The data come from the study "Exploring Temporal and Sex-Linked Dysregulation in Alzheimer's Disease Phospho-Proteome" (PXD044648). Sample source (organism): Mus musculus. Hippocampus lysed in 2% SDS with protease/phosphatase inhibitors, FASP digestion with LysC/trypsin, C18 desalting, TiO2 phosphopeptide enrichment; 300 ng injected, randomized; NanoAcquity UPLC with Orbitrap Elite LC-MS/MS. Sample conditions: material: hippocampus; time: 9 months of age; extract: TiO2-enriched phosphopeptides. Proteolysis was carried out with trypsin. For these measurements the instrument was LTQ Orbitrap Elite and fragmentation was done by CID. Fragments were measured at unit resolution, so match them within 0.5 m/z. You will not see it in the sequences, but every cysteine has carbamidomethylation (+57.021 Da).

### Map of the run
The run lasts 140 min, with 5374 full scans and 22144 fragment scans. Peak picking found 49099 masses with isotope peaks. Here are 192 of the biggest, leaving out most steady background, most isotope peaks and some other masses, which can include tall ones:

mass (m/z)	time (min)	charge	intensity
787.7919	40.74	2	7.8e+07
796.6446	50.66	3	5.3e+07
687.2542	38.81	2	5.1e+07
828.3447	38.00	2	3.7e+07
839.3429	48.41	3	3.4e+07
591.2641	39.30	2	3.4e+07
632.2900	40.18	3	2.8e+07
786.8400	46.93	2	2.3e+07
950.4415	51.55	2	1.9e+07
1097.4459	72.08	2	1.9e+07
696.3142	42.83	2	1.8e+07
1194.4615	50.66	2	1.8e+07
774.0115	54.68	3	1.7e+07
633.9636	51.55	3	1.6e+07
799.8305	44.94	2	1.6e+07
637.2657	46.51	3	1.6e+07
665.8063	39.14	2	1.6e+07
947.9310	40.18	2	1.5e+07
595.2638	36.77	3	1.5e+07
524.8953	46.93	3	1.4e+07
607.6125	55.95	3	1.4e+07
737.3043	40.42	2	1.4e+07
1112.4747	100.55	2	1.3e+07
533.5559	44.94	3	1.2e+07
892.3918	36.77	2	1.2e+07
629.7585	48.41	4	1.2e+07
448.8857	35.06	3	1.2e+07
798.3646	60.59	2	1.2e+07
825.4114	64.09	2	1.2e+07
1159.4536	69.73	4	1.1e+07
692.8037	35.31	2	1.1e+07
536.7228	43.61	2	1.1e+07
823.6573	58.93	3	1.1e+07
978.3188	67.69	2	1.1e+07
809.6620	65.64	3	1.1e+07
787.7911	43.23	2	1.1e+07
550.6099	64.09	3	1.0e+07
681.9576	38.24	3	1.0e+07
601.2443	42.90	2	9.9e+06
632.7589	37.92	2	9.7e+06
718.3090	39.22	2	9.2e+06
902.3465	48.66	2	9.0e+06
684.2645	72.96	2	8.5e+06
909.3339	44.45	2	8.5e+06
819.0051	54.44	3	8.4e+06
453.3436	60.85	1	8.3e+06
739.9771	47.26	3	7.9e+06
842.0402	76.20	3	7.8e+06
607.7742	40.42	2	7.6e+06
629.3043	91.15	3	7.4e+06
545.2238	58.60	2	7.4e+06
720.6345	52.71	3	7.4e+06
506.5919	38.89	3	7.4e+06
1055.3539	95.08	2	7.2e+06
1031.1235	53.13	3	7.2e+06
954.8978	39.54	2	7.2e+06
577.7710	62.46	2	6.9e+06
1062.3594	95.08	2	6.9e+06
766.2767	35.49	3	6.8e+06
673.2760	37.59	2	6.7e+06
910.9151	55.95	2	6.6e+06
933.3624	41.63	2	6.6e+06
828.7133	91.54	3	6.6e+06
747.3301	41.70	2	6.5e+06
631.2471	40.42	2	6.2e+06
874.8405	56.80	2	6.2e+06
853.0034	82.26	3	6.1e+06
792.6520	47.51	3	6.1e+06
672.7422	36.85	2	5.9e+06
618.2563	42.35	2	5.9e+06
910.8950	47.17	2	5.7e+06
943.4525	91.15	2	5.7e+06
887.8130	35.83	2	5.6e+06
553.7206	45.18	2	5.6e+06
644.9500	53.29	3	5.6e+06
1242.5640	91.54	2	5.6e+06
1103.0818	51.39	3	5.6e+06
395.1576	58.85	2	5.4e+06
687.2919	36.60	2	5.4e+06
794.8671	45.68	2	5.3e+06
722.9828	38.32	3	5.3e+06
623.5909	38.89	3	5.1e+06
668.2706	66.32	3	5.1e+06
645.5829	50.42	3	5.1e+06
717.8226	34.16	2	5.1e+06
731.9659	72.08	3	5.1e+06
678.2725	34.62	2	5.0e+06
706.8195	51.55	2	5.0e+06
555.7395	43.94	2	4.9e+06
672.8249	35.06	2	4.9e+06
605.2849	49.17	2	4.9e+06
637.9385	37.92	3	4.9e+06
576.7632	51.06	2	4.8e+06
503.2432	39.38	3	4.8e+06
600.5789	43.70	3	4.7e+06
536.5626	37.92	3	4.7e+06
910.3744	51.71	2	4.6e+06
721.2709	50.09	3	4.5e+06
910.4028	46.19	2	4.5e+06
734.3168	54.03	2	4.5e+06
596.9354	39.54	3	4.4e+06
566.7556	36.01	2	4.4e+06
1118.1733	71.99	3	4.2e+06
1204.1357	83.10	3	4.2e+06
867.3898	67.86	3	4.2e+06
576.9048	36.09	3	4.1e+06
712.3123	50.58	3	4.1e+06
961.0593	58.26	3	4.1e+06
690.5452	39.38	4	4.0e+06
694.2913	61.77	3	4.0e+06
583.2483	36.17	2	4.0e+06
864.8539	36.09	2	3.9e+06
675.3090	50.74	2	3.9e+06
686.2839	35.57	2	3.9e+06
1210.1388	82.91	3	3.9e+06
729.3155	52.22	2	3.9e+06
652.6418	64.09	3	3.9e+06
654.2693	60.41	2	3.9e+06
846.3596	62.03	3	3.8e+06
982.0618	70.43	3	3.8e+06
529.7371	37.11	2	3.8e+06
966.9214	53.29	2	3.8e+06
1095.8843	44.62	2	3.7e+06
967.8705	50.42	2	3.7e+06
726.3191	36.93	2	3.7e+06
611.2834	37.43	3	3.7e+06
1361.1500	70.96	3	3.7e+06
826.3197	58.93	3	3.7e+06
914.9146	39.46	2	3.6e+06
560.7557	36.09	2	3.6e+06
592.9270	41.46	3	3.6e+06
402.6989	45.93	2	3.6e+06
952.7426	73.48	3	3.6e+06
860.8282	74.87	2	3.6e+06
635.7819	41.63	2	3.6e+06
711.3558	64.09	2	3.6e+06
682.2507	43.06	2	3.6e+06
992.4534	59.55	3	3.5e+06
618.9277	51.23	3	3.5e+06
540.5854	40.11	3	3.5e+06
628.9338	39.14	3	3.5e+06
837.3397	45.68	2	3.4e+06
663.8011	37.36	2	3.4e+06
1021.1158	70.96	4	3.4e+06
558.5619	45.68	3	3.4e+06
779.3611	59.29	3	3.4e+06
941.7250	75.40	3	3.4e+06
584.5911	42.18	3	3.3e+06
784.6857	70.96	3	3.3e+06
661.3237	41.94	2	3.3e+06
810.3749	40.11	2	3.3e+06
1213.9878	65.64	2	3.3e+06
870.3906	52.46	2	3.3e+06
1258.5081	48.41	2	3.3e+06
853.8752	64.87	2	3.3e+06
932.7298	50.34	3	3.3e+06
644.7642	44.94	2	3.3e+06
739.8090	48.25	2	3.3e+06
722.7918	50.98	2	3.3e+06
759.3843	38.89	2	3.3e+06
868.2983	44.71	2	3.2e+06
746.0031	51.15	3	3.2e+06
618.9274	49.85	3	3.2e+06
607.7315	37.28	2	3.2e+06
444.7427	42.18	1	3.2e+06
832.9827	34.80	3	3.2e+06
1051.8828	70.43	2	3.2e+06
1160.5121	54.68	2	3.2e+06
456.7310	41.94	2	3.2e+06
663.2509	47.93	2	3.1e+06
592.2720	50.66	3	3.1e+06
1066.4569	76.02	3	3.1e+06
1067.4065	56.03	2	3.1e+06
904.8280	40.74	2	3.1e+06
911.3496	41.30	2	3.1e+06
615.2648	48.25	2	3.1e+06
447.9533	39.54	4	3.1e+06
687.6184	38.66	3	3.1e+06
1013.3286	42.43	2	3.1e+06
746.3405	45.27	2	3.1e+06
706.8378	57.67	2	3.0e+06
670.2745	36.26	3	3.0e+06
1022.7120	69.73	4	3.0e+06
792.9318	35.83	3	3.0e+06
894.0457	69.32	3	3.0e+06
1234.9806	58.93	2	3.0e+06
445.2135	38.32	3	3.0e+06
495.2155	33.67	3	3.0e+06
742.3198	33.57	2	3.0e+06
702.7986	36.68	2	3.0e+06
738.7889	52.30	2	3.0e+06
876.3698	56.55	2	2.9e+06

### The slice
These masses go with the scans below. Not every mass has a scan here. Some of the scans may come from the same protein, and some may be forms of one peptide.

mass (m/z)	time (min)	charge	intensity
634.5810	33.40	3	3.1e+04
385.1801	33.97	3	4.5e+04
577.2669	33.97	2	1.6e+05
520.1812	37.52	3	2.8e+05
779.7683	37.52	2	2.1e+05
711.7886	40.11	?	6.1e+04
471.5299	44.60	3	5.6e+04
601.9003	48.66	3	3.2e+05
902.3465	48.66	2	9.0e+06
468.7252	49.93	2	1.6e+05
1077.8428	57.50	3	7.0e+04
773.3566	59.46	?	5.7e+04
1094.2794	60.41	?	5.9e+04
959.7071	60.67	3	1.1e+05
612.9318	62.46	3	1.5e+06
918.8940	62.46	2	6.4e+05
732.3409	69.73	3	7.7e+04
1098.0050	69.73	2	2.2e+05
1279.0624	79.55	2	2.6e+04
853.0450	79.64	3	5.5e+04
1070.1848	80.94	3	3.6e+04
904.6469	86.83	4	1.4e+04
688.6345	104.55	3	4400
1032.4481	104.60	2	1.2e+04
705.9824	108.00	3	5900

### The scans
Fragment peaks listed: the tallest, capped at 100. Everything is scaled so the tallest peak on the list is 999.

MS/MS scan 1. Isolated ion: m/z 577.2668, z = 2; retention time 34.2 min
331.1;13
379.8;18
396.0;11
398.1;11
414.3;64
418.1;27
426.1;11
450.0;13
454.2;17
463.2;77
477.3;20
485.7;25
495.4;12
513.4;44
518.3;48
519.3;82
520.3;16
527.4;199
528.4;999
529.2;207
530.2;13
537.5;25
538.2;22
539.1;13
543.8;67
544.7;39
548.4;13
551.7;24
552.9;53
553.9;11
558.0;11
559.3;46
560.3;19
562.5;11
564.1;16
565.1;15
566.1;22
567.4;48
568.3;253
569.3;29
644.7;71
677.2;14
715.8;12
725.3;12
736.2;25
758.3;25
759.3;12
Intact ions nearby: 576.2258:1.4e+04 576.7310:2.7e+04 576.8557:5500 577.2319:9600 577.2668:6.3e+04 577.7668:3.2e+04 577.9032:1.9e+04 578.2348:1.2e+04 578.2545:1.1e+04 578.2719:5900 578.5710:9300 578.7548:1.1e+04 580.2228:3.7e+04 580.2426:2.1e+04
Match: LDS[Phospho]PSRSPSK (secure, 98%)
Matched peaks:
m/z 418.1: y4
m/z 758.3: y7
m/z 463.2: y8^2
m/z 736.2: b6
m/z 725.3: b7-H3PO4
m/z 528.4: precursor-H3PO4^2
m/z 568.3: precursor-H2O^2
m/z 759.3: y7 13C

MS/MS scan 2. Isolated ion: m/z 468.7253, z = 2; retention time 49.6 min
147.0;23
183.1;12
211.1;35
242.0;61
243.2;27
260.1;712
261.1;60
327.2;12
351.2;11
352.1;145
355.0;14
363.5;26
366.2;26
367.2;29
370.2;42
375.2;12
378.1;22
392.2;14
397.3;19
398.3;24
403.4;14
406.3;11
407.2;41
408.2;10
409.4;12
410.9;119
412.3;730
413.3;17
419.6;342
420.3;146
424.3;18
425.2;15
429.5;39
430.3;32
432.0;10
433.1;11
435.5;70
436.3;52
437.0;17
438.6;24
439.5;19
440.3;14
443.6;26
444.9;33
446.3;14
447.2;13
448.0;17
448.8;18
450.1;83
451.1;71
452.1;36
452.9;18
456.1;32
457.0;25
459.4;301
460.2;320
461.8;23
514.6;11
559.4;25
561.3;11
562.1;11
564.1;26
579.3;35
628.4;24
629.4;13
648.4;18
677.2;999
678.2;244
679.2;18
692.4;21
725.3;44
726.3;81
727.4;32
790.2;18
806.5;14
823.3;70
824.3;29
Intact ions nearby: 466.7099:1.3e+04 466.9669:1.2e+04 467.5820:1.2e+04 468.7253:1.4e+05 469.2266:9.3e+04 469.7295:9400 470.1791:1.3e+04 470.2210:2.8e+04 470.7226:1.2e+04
Match: IPS[Phospho]SPDLK (probable, 95%)
Matched peaks:
m/z 147.0: y1
m/z 260.1: y2
m/z 559.4: y5
m/z 726.3: y6
m/z 823.3: y7
m/z 412.3: y7^2
m/z 211.1: b2
m/z 378.1: b3
m/z 677.2: b6
m/z 628.4: y6-H3PO4
m/z 725.3: y7-H3PO4
m/z 367.2: b4-H3PO4
m/z 579.3: b6-H3PO4
m/z 692.4: b7-H3PO4
m/z 419.6: precursor-H3PO4^2
m/z 459.4: precursor-H2O^2
m/z 629.4: y6-H3PO4 13C
m/z 678.2: b6 13C
m/z 727.4: y6 13C
m/z 824.3: y7 13C

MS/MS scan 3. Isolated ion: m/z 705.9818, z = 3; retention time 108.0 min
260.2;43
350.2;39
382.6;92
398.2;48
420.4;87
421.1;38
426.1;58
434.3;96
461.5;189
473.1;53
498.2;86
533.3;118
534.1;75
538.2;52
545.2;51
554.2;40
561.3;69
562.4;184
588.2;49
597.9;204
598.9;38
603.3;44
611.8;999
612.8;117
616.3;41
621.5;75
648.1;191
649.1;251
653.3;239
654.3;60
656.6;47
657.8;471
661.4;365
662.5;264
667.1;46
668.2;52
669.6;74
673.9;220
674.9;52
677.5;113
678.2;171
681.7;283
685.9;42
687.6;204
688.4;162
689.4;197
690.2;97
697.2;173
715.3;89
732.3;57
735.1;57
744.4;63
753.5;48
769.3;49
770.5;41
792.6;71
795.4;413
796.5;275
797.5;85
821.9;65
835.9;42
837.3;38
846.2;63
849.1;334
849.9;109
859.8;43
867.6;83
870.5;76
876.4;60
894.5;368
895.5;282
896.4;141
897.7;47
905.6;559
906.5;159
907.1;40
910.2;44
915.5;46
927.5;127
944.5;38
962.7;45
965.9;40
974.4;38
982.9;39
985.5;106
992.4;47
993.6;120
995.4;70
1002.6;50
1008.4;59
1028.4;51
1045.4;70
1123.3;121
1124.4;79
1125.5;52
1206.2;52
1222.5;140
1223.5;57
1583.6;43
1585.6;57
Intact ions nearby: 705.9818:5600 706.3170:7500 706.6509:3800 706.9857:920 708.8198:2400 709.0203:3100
Match: ASS[Phospho]PDDDVQQVVFDLICK (favoured, 80%); or AS[Phospho]SPDDDVQQVVFDLICK (outside chance, 20%)
Same sequence; the site is what is uncertain.
Matched peaks for the leading candidate:
m/z 420.4: y3
m/z 533.3: y4
m/z 648.1: y5
m/z 795.4: y6
m/z 398.2: y6^2
m/z 894.5: y7
m/z 993.6: y8
m/z 561.3: y9^2
m/z 732.3: y12^2
m/z 538.2: b5
m/z 653.3: b6
m/z 434.3: b8^2
m/z 995.4: b9
m/z 498.2: b9^2
m/z 1123.3: b10
m/z 562.4: b10^2
m/z 1222.5: b11
m/z 611.8: b11^2
m/z 661.4: b12^2
m/z 1583.6: b14
m/z 849.1: b15^2
m/z 905.6: b16^2
m/z 985.5: b17^2
m/z 876.4: y7-H2O
m/z 769.3: b8-H3PO4
m/z 685.9: b13-H3PO4^2
m/z 654.3: b6 13C
m/z 796.5: y6 13C

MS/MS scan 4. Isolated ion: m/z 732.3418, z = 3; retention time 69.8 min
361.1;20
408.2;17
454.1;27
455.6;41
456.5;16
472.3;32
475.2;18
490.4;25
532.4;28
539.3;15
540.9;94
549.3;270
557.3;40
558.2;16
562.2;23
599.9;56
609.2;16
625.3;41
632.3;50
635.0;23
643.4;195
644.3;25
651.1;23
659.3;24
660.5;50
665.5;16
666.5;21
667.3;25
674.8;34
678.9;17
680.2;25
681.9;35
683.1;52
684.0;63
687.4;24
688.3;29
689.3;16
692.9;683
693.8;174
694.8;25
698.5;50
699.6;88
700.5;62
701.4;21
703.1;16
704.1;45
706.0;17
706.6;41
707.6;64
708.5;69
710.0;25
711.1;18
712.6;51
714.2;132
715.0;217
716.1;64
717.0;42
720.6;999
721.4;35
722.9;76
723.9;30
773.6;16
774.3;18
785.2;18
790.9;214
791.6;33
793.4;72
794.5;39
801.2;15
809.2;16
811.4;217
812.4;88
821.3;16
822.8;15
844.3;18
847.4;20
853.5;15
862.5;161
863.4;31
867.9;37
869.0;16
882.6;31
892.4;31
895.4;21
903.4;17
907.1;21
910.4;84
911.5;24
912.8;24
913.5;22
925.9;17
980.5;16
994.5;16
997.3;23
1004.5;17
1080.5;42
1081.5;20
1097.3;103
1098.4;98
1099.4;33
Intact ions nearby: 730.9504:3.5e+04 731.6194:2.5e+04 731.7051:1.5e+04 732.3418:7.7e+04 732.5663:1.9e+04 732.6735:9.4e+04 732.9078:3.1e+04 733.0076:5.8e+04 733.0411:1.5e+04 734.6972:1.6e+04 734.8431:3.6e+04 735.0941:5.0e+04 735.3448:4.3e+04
Match: LGSLTPEIVSTPSS[Phospho]PEEEDK (probable, 85%)
Matched peaks:
m/z 1097.3: y9
m/z 549.3: y9^2
m/z 643.4: y11^2
m/z 692.9: y12^2
m/z 862.5: y15^2
m/z 472.3: b5
m/z 811.4: b8
m/z 910.4: b9
m/z 997.3: b10
m/z 793.4: b8-H2O
m/z 892.4: b9-H2O
m/z 540.9: b11-H2O^2
m/z 699.6: precursor-H3PO4^3
m/z 794.5: b8-H2O 13C
m/z 812.4: b8 13C
m/z 911.5: b9 13C

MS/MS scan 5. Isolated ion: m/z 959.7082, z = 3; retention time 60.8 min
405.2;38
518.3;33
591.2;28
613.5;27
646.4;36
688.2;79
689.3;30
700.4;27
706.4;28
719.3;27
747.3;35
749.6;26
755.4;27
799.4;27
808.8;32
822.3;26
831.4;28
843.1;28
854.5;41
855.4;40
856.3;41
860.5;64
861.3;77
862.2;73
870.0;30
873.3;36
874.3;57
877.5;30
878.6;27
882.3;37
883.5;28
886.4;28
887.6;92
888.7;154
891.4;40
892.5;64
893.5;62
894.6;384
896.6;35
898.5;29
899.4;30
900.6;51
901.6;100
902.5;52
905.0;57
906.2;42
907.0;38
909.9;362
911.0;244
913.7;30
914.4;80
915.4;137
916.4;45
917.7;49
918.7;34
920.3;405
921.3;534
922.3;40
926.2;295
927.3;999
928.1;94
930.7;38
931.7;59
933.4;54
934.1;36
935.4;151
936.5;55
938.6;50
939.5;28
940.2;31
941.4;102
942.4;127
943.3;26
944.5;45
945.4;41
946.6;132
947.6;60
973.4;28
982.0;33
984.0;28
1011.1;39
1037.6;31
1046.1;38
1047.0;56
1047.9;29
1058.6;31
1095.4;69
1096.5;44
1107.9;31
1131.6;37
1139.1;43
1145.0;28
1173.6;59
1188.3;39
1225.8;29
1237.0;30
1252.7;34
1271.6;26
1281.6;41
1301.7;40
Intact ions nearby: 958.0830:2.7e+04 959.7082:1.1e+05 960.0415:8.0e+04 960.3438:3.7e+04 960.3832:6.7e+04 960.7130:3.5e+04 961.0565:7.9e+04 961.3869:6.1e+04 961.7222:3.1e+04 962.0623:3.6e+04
Match: SDISERPS[Phospho]VDDVES[Phospho]ETGS[Phospho]TGALETR (uncertain, 50%); or SDISERPS[Phospho]VDDVES[Phospho]ET[Phospho]GSTGALETR (outside chance, 10%); or SDISERPS[Phospho]VDDVES[Phospho]ETGST[Phospho]GALETR (outside chance, 10%); or S[Phospho]DISERPSVDDVES[Phospho]ETGS[Phospho]TGALETR (outside chance, 10%)
Same sequence; the site is what is uncertain.
Matched peaks for the leading candidate:
m/z 405.2: y3
m/z 518.3: y4
m/z 646.4: y6
m/z 747.3: y7
m/z 935.4: b8-NH3
m/z 706.4: b13-H3PO4^2
m/z 894.6: b15-H2O^2
m/z 933.4: b17-H3PO4^2
m/z 1131.6: b21-H3PO4^2
m/z 1252.7: b23-H3PO4^2
m/z 927.3: precursor-H3PO4^3
m/z 936.5: b8-NH3 13C

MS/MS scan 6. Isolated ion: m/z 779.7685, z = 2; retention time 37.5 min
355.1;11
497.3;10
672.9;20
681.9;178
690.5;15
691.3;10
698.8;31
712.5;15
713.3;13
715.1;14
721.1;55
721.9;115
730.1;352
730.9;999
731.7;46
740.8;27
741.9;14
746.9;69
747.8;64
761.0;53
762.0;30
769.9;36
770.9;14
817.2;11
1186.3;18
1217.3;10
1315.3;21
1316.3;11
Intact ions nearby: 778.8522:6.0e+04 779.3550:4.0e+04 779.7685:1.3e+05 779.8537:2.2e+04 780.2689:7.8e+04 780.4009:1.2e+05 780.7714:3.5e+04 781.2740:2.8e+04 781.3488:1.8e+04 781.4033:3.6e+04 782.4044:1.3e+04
Match: M[Oxidation]HDS[Phospho]HLSS[Phospho]DEPK (uncertain, 45%); or M[Oxidation]HDS[Phospho]HLS[Phospho]SDEPK (uncertain, 40%)
Same sequence; the site is what is uncertain.
Matched peaks for the leading candidate:
m/z 817.2: b6
m/z 1186.3: b9
m/z 1315.3: b10
m/z 1217.3: b10-H3PO4
m/z 730.9: precursor-H3PO4^2
m/z 1316.3: b10 13C

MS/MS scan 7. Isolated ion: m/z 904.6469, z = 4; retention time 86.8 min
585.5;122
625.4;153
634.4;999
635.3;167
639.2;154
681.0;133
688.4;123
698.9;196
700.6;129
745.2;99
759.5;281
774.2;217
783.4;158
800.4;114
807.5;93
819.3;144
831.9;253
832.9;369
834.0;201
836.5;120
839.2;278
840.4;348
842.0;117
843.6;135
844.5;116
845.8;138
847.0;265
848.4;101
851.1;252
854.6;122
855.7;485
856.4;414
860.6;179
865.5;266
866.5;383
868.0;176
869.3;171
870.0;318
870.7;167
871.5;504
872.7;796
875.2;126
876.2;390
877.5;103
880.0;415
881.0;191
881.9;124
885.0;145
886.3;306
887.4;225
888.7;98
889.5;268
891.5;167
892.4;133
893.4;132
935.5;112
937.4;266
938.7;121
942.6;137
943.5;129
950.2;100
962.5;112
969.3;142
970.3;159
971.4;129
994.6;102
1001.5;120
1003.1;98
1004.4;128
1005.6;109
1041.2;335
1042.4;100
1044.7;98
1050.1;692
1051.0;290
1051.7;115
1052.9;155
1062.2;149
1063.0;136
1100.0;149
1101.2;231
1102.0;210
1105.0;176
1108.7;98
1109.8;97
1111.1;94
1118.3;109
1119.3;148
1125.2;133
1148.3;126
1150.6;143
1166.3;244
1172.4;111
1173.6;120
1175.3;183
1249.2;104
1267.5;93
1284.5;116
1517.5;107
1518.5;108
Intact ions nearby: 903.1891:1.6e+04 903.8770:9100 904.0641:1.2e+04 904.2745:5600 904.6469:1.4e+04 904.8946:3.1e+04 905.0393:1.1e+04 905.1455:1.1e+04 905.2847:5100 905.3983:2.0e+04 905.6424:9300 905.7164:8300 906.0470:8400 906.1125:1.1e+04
Match: LIPLDEECAMDETPYVETLEPGGSGGS[Phospho]PDGAGGSK (favoured, 75%); or LIPLDEECAMDETPYVETLEPGGS[Phospho]GGSPDGAGGSK (outside chance, 10%)
Same sequence; the site is what is uncertain.
Matched peaks for the leading candidate:
m/z 688.4: y8
m/z 969.3: y11
m/z 1267.5: y15
m/z 634.4: y15^2
m/z 1050.1: y22^2
m/z 1172.4: b10
m/z 1175.3: b20^2
m/z 880.0: precursor-H3PO4^4

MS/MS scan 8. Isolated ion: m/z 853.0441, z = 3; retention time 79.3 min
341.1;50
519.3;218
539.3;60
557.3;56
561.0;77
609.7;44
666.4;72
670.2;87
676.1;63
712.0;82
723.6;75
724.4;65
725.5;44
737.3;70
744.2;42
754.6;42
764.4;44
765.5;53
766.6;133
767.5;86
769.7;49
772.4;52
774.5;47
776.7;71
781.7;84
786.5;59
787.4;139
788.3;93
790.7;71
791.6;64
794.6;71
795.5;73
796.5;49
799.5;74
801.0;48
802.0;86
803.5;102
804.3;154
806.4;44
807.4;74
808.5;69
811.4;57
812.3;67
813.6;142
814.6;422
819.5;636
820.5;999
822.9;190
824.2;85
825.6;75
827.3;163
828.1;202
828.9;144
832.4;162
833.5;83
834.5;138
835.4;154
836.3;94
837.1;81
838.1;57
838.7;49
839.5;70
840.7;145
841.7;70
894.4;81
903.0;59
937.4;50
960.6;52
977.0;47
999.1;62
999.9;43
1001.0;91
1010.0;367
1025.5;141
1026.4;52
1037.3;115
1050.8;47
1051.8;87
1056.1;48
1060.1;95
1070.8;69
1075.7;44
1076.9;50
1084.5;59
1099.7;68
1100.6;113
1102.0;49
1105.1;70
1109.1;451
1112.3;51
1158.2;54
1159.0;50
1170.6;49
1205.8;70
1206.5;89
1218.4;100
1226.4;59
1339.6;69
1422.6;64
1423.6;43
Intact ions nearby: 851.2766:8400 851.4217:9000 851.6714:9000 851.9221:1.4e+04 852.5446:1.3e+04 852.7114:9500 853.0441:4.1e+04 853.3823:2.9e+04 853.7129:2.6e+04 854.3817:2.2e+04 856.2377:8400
Match: LQVPTPEEMSNLT[Phospho]PESS[Phospho]PELAK (probable, 90%); or LQVPTPEEMSNLT[Phospho]PES[Phospho]SPELAK (outside chance, 5%)
Same sequence; the site is what is uncertain.
Matched peaks for the leading candidate:
m/z 557.3: y5
m/z 811.4: y7
m/z 1037.3: y9
m/z 519.3: y9^2
m/z 1218.4: y10
m/z 666.4: y11^2
m/z 832.4: y14^2
m/z 1010.0: y17^2
m/z 1109.1: y19^2
m/z 341.1: b3
m/z 765.5: b7
m/z 894.4: b8
m/z 1025.5: b9
m/z 1226.4: b11
m/z 1339.6: b12
m/z 670.2: b12^2
m/z 1206.5: b21^2
m/z 1422.6: b13-H3PO4
m/z 712.0: b13-H3PO4^2
m/z 1001.0: b17^2 or y17-H2O^2
m/z 1060.1: y19-H3PO4^2 or y18^2
m/z 820.5: precursor-H3PO4^3
m/z 1026.4: b9 13C
m/z 1423.6: b13-H3PO4 13C

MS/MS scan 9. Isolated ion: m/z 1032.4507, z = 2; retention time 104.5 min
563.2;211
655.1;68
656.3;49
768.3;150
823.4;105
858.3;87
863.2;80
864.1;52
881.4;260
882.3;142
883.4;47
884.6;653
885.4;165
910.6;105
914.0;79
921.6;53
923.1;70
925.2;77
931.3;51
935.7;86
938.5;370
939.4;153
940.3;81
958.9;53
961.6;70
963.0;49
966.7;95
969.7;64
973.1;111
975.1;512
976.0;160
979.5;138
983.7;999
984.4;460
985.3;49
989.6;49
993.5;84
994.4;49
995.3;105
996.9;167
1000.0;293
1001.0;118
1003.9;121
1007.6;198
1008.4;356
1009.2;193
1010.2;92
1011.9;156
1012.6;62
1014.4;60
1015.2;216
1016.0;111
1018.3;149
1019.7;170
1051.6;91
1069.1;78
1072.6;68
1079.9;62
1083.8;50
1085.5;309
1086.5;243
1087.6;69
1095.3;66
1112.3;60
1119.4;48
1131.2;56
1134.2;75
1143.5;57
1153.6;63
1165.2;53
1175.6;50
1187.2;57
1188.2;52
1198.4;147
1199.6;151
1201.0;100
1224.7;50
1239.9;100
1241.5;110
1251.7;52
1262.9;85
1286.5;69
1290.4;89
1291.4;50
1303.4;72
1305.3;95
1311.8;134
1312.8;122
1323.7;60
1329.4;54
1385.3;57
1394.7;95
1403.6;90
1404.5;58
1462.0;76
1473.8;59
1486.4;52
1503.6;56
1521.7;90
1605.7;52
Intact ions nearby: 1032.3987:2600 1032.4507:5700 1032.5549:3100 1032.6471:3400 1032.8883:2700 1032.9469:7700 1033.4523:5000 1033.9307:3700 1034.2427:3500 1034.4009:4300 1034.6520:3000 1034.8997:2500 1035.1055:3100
Match: S[Phospho]EPDDELLFDFLNSSQK (secure, 99%)
Matched peaks:
m/z 563.2: y5
m/z 823.4: y7
m/z 938.5: y8
m/z 1085.5: y9
m/z 1198.4: y10
m/z 1311.8: y11
m/z 656.3: y11^2
m/z 884.6: y15^2
m/z 1241.5: b10
m/z 655.1: b6-H3PO4
m/z 768.3: b7-H3PO4
m/z 881.4: b8-H3PO4
m/z 1143.5: b10-H3PO4
m/z 1290.4: b11-H3PO4
m/z 1403.6: b12-H3PO4
m/z 983.7: precursor-H3PO4^2
m/z 882.3: b8-H3PO4 13C
m/z 939.4: y8 13C
m/z 1086.5: y9 13C
m/z 1291.4: b11-H3PO4 13C
m/z 1312.8: y11 13C
m/z 1404.5: b12-H3PO4 13C

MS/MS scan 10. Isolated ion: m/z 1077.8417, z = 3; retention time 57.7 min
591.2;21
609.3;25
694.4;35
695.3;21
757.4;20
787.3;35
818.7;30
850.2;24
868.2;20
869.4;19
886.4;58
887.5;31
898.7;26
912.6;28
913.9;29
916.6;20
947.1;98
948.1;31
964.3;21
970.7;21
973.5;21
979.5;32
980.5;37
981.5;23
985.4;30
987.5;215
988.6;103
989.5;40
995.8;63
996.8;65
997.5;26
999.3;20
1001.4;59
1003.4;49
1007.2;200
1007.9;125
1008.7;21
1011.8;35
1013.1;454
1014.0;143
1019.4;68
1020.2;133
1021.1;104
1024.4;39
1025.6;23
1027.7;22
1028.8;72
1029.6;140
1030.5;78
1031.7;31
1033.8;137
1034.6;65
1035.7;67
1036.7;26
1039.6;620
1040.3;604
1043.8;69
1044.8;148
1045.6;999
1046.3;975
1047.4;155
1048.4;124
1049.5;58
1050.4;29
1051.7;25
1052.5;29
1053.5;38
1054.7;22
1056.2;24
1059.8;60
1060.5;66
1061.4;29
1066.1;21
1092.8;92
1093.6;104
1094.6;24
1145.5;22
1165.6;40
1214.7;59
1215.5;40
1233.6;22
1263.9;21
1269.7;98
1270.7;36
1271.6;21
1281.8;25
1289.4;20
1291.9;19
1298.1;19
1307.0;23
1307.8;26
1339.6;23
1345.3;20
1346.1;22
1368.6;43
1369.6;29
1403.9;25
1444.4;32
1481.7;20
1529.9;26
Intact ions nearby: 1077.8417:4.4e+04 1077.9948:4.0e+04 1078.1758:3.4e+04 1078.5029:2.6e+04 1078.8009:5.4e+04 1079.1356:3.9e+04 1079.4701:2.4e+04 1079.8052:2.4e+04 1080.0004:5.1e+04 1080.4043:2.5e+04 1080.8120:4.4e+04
Match: GLHEEQPQQPPPPPPQSPEEGTTYIAPT[Phospho]K at M+1 (outside chance, 25%); or GLHEEQPQQPPPPPPQS[Phospho]PEEGTTYIAPTK at M+1 (outside chance, 15%); or T[Phospho]TSKPRSASGDTVFWGEHFEFNNLPAVR at M+1 (outside chance, 10%); or GLHEEQPQQPPPPPPQSPEEGTTY[Phospho]IAPTK at M+1 (outside chance, 10%)
Matched peaks for the leading candidate:
m/z 609.3: y5
m/z 947.1: y17^2
m/z 1092.8: y20^2
m/z 1029.6: b9-H2O
m/z 1044.8: precursor-H3PO4^3

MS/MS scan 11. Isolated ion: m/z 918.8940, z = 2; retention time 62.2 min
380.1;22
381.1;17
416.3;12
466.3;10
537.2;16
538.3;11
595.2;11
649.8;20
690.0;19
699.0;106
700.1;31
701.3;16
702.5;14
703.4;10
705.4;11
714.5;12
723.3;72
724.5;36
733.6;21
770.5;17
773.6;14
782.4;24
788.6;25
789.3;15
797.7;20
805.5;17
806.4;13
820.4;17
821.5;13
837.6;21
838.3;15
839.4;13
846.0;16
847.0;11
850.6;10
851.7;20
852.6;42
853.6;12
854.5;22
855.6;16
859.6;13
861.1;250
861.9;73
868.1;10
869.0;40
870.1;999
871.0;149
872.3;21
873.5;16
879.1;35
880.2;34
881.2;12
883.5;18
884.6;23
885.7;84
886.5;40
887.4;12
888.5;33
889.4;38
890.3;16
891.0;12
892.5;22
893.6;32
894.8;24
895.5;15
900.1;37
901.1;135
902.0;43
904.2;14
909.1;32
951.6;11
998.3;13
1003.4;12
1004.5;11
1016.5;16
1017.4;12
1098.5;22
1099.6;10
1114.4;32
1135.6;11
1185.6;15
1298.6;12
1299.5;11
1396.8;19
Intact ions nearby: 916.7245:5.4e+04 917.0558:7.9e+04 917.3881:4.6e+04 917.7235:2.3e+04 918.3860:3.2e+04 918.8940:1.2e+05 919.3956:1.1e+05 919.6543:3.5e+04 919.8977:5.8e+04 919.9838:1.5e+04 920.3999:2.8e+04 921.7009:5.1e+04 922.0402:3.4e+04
Match: GSES[Phospho]PNSFLDQEYRK (secure, 99%)
Matched peaks:
m/z 723.3: y5
m/z 1098.5: y8
m/z 699.0: y11^2
m/z 782.4: y12^2
m/z 1114.4: b10
m/z 733.6: y12-H3PO4^2
m/z 1016.5: b10-H3PO4
m/z 870.1: precursor-H3PO4^2
m/z 724.5: y5 13C
m/z 1017.4: b10-H3PO4 13C
m/z 1099.6: y8 13C

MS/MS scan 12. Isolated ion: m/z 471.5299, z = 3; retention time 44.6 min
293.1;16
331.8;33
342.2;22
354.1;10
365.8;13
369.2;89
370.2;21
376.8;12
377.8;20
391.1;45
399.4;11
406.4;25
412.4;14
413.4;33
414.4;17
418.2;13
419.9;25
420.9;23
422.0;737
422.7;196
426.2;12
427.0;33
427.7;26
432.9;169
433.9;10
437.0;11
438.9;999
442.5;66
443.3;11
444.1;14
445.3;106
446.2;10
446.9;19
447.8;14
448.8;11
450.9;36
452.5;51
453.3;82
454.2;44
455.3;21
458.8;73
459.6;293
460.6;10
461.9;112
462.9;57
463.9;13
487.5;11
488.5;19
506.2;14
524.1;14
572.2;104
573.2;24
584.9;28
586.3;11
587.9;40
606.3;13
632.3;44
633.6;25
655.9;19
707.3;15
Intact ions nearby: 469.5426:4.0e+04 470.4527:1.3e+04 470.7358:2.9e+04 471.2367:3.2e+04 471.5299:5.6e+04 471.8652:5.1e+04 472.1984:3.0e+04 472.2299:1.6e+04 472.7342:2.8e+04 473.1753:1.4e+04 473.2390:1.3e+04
Match: S[Phospho]APTSPCDQELK (probable, 85%)
Matched peaks:
m/z 632.3: y5
m/z 445.3: y7^2
m/z 587.9: y10^2
m/z 342.2: b7-H3PO4^2
m/z 584.9: b11-H3PO4^2
m/z 438.9: precursor-H3PO4^3

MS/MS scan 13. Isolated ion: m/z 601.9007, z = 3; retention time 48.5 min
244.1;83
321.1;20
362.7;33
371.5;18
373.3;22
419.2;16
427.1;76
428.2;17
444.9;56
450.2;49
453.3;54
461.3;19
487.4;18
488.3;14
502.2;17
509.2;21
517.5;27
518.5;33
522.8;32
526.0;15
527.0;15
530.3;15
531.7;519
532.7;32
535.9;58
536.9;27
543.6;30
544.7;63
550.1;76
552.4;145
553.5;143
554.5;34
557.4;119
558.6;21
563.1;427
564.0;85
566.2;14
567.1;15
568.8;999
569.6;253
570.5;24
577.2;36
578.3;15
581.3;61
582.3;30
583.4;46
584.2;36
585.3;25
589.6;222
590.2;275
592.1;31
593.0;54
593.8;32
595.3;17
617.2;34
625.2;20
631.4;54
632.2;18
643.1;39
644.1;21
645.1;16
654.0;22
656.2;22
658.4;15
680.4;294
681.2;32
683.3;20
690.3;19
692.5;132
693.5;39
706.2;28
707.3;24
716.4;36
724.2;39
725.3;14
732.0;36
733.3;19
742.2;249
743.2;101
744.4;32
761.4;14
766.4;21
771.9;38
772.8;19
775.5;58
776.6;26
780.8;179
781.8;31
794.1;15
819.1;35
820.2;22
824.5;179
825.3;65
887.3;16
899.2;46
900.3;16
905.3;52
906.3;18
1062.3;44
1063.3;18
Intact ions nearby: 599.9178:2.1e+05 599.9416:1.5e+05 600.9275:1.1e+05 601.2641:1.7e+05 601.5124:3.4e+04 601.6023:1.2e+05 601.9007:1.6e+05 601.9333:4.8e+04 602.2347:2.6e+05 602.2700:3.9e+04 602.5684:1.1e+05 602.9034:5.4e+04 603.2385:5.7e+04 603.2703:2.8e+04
Match: EGEEPTVYS[Phospho]DDEEPK (secure, 99%)
Matched peaks:
m/z 244.1: y2
m/z 373.3: y3
m/z 617.2: y5
m/z 899.2: y7
m/z 450.2: y7^2
m/z 1062.3: y8
m/z 531.7: y8^2
m/z 581.3: y9^2
m/z 680.4: y11^2
m/z 742.2: b7
m/z 905.3: b8
m/z 780.8: b13^2
m/z 427.1: b4-H2O
m/z 568.8: precursor-H3PO4^3
m/z 428.2: b4-H2O 13C
m/z 743.2: b7 13C
m/z 900.3: y7 13C
m/z 906.3: b8 13C

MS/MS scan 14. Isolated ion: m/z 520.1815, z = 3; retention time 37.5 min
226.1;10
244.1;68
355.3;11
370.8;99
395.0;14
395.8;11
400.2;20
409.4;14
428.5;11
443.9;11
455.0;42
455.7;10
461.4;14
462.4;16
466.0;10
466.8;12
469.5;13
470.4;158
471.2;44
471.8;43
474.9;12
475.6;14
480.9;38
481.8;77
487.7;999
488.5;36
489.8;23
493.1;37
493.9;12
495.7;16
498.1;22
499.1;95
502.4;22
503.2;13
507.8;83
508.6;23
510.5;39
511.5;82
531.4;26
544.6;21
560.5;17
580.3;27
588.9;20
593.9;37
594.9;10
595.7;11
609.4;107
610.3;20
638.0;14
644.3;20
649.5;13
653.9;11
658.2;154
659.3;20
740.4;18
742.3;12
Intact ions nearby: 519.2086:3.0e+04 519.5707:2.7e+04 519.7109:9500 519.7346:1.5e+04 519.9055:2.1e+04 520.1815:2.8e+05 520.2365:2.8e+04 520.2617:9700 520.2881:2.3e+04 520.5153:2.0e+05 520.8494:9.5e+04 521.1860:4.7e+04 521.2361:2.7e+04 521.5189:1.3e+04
Match: M[Oxidation]HDS[Phospho]HLS[Phospho]SDEPK (uncertain, 60%); or M[Oxidation]HDS[Phospho]HLSS[Phospho]DEPK (uncertain, 40%)
Same sequence; the site is what is uncertain.
Matched peaks for the leading candidate:
m/z 244.1: y2
m/z 580.3: y9^2
m/z 400.2: b3
m/z 593.9: b9^2
m/z 658.2: b10^2
m/z 531.4: y9-H3PO4^2
m/z 588.9: y10-H3PO4^2
m/z 544.6: b9-H3PO4^2
m/z 609.4: b10-H3PO4^2
m/z 487.7: precursor-H3PO4^3

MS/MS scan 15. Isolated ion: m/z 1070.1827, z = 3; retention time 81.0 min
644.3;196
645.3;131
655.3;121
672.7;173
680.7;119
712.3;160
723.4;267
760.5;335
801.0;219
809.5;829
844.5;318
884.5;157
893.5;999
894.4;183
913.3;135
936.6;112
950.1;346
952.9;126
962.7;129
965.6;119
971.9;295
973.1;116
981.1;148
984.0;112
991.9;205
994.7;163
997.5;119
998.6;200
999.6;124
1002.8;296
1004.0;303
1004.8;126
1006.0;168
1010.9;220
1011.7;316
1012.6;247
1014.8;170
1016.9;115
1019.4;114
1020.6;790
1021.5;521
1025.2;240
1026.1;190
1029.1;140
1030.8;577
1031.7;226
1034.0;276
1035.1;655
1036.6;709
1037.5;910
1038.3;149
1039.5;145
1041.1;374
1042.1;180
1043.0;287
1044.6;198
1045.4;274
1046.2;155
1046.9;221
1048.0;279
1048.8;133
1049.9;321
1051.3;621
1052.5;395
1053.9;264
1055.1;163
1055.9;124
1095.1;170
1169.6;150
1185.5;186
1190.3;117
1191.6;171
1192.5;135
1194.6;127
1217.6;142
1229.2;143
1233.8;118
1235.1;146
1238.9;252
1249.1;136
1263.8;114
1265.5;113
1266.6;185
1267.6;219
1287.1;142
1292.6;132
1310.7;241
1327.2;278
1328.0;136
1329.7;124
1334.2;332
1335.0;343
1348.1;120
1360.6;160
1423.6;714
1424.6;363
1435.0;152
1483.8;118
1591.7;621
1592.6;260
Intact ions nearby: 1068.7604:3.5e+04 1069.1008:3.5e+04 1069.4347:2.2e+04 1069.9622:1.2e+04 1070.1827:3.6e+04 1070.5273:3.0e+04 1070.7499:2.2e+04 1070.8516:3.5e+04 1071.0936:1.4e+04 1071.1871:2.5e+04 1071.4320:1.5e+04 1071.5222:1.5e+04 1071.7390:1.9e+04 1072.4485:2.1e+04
Match: VPMAGVGGTEGPEQLPAPCPSQTGS[Phospho]PPVGLIK (favoured, 70%); or VPMAGVGGTEGPEQLPAPCPSQT[Phospho]GSPPVGLIK (outside chance, 20%)
Same sequence; the site is what is uncertain.
Matched peaks for the leading candidate:
m/z 723.4: y7
m/z 1263.8: y12
m/z 1360.6: y13
m/z 809.5: y15^2
m/z 893.5: y17^2
m/z 950.1: y18^2
m/z 1310.7: b14
m/z 1423.6: b15
m/z 1591.7: b17
m/z 1016.9: b21^2
m/z 1194.6: b25-H3PO4^2
m/z 1037.5: precursor-H3PO4^3
m/z 1424.6: b15 13C
m/z 1592.6: b17 13C

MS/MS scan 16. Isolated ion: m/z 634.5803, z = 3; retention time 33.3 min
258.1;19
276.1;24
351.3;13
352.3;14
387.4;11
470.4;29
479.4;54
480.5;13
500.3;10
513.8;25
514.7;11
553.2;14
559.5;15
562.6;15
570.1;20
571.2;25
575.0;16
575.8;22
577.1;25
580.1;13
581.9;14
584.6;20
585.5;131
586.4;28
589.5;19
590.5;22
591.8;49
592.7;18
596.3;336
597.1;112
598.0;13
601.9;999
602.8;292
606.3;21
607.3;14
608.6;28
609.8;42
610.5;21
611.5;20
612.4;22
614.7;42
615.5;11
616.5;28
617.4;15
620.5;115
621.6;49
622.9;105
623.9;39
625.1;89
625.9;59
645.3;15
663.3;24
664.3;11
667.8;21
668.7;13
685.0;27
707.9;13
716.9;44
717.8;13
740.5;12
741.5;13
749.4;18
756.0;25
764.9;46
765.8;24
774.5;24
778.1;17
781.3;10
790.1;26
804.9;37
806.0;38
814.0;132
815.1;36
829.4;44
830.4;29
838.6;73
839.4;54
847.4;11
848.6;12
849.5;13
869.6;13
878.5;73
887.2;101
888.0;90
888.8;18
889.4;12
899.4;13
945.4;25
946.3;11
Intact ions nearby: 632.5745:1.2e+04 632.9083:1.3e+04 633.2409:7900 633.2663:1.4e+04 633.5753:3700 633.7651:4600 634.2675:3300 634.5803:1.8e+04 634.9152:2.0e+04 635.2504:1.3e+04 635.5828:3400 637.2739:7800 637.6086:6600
Match: KPEDSERDS[Phospho]DEEEEK (probable, 95%)
Matched peaks:
m/z 276.1: y2
m/z 663.3: y5
m/z 945.4: y7
m/z 716.9: y11^2
m/z 774.5: y12^2
m/z 887.2: y14^2
m/z 479.4: b8^2
m/z 620.5: b10^2
m/z 685.0: b11^2
m/z 814.0: b13^2
m/z 667.8: y11-H3PO4^2
m/z 513.8: b9-H3PO4^2
m/z 571.2: b10-H3PO4^2
m/z 764.9: b13-H3PO4^2
m/z 829.4: b14-H3PO4^2
m/z 601.9: precursor-H3PO4^3
m/z 664.3: y5 13C
m/z 946.3: y7 13C

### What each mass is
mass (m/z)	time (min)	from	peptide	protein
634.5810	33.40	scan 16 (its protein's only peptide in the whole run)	KPEDSERDS[Phospho]DEEEEK	Arid4a (rests on one peptide)
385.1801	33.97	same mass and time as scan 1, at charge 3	LDS[Phospho]PSRSPSK	C2cd2l
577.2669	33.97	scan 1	LDS[Phospho]PSRSPSK	C2cd2l
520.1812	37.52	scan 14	M[Oxidation]HDS[Phospho]HLS[Phospho]SDEPK (site uncertain)	Slc1a2
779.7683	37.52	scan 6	M[Oxidation]HDS[Phospho]HLSS[Phospho]DEPK (site uncertain)	Slc1a2
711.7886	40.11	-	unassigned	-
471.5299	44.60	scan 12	S[Phospho]APTSPCDQELK	Prkce
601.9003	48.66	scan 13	EGEEPTVYS[Phospho]DDEEPK	Pgrmc1
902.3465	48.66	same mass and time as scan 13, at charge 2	EGEEPTVYS[Phospho]DDEEPK	Pgrmc1
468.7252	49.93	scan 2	IPS[Phospho]SPDLK	Kcna2
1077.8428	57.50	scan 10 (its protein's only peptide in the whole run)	GLHEEQPQQPPPPPPQSPEEGTTYIAPT[Phospho]K at M+1 (only a guess)	Nr3c2, if the peptide is right (rests on one peptide)
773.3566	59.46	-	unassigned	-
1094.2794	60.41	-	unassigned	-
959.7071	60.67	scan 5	SDISERPS[Phospho]VDDVES[Phospho]ETGS[Phospho]TGALETR (only a guess)	C2cd2l, if the peptide is right
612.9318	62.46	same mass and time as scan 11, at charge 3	GSES[Phospho]PNSFLDQEYRK	Cnksr2
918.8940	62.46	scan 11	GSES[Phospho]PNSFLDQEYRK	Cnksr2
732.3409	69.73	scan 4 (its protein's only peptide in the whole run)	LGSLTPEIVSTPSS[Phospho]PEEEDK	Ubxn2b (rests on one peptide)
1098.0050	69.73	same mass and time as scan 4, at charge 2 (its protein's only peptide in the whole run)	LGSLTPEIVSTPSS[Phospho]PEEEDK	Ubxn2b (rests on one peptide)
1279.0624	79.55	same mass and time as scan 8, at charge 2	LQVPTPEEMSNLT[Phospho]PESS[Phospho]PELAK (site uncertain)	Brsk2
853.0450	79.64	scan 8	LQVPTPEEMSNLT[Phospho]PESS[Phospho]PELAK (site uncertain)	Brsk2
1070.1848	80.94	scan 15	VPMAGVGGTEGPEQLPAPCPSQTGS[Phospho]PPVGLIK (site uncertain)	Atxn2l
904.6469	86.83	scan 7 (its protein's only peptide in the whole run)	LIPLDEECAMDETPYVETLEPGGSGGS[Phospho]PDGAGGSK (site uncertain)	Ppp1r10 (rests on one peptide)
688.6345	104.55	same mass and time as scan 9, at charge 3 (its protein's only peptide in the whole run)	S[Phospho]EPDDELLFDFLNSSQK	Golga5 (rests on one peptide)
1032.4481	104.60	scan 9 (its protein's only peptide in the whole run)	S[Phospho]EPDDELLFDFLNSSQK	Golga5 (rests on one peptide)
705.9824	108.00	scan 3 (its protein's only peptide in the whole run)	ASS[Phospho]PDDDVQQVVFDLICK (site uncertain)	Dop1a (rests on one peptide)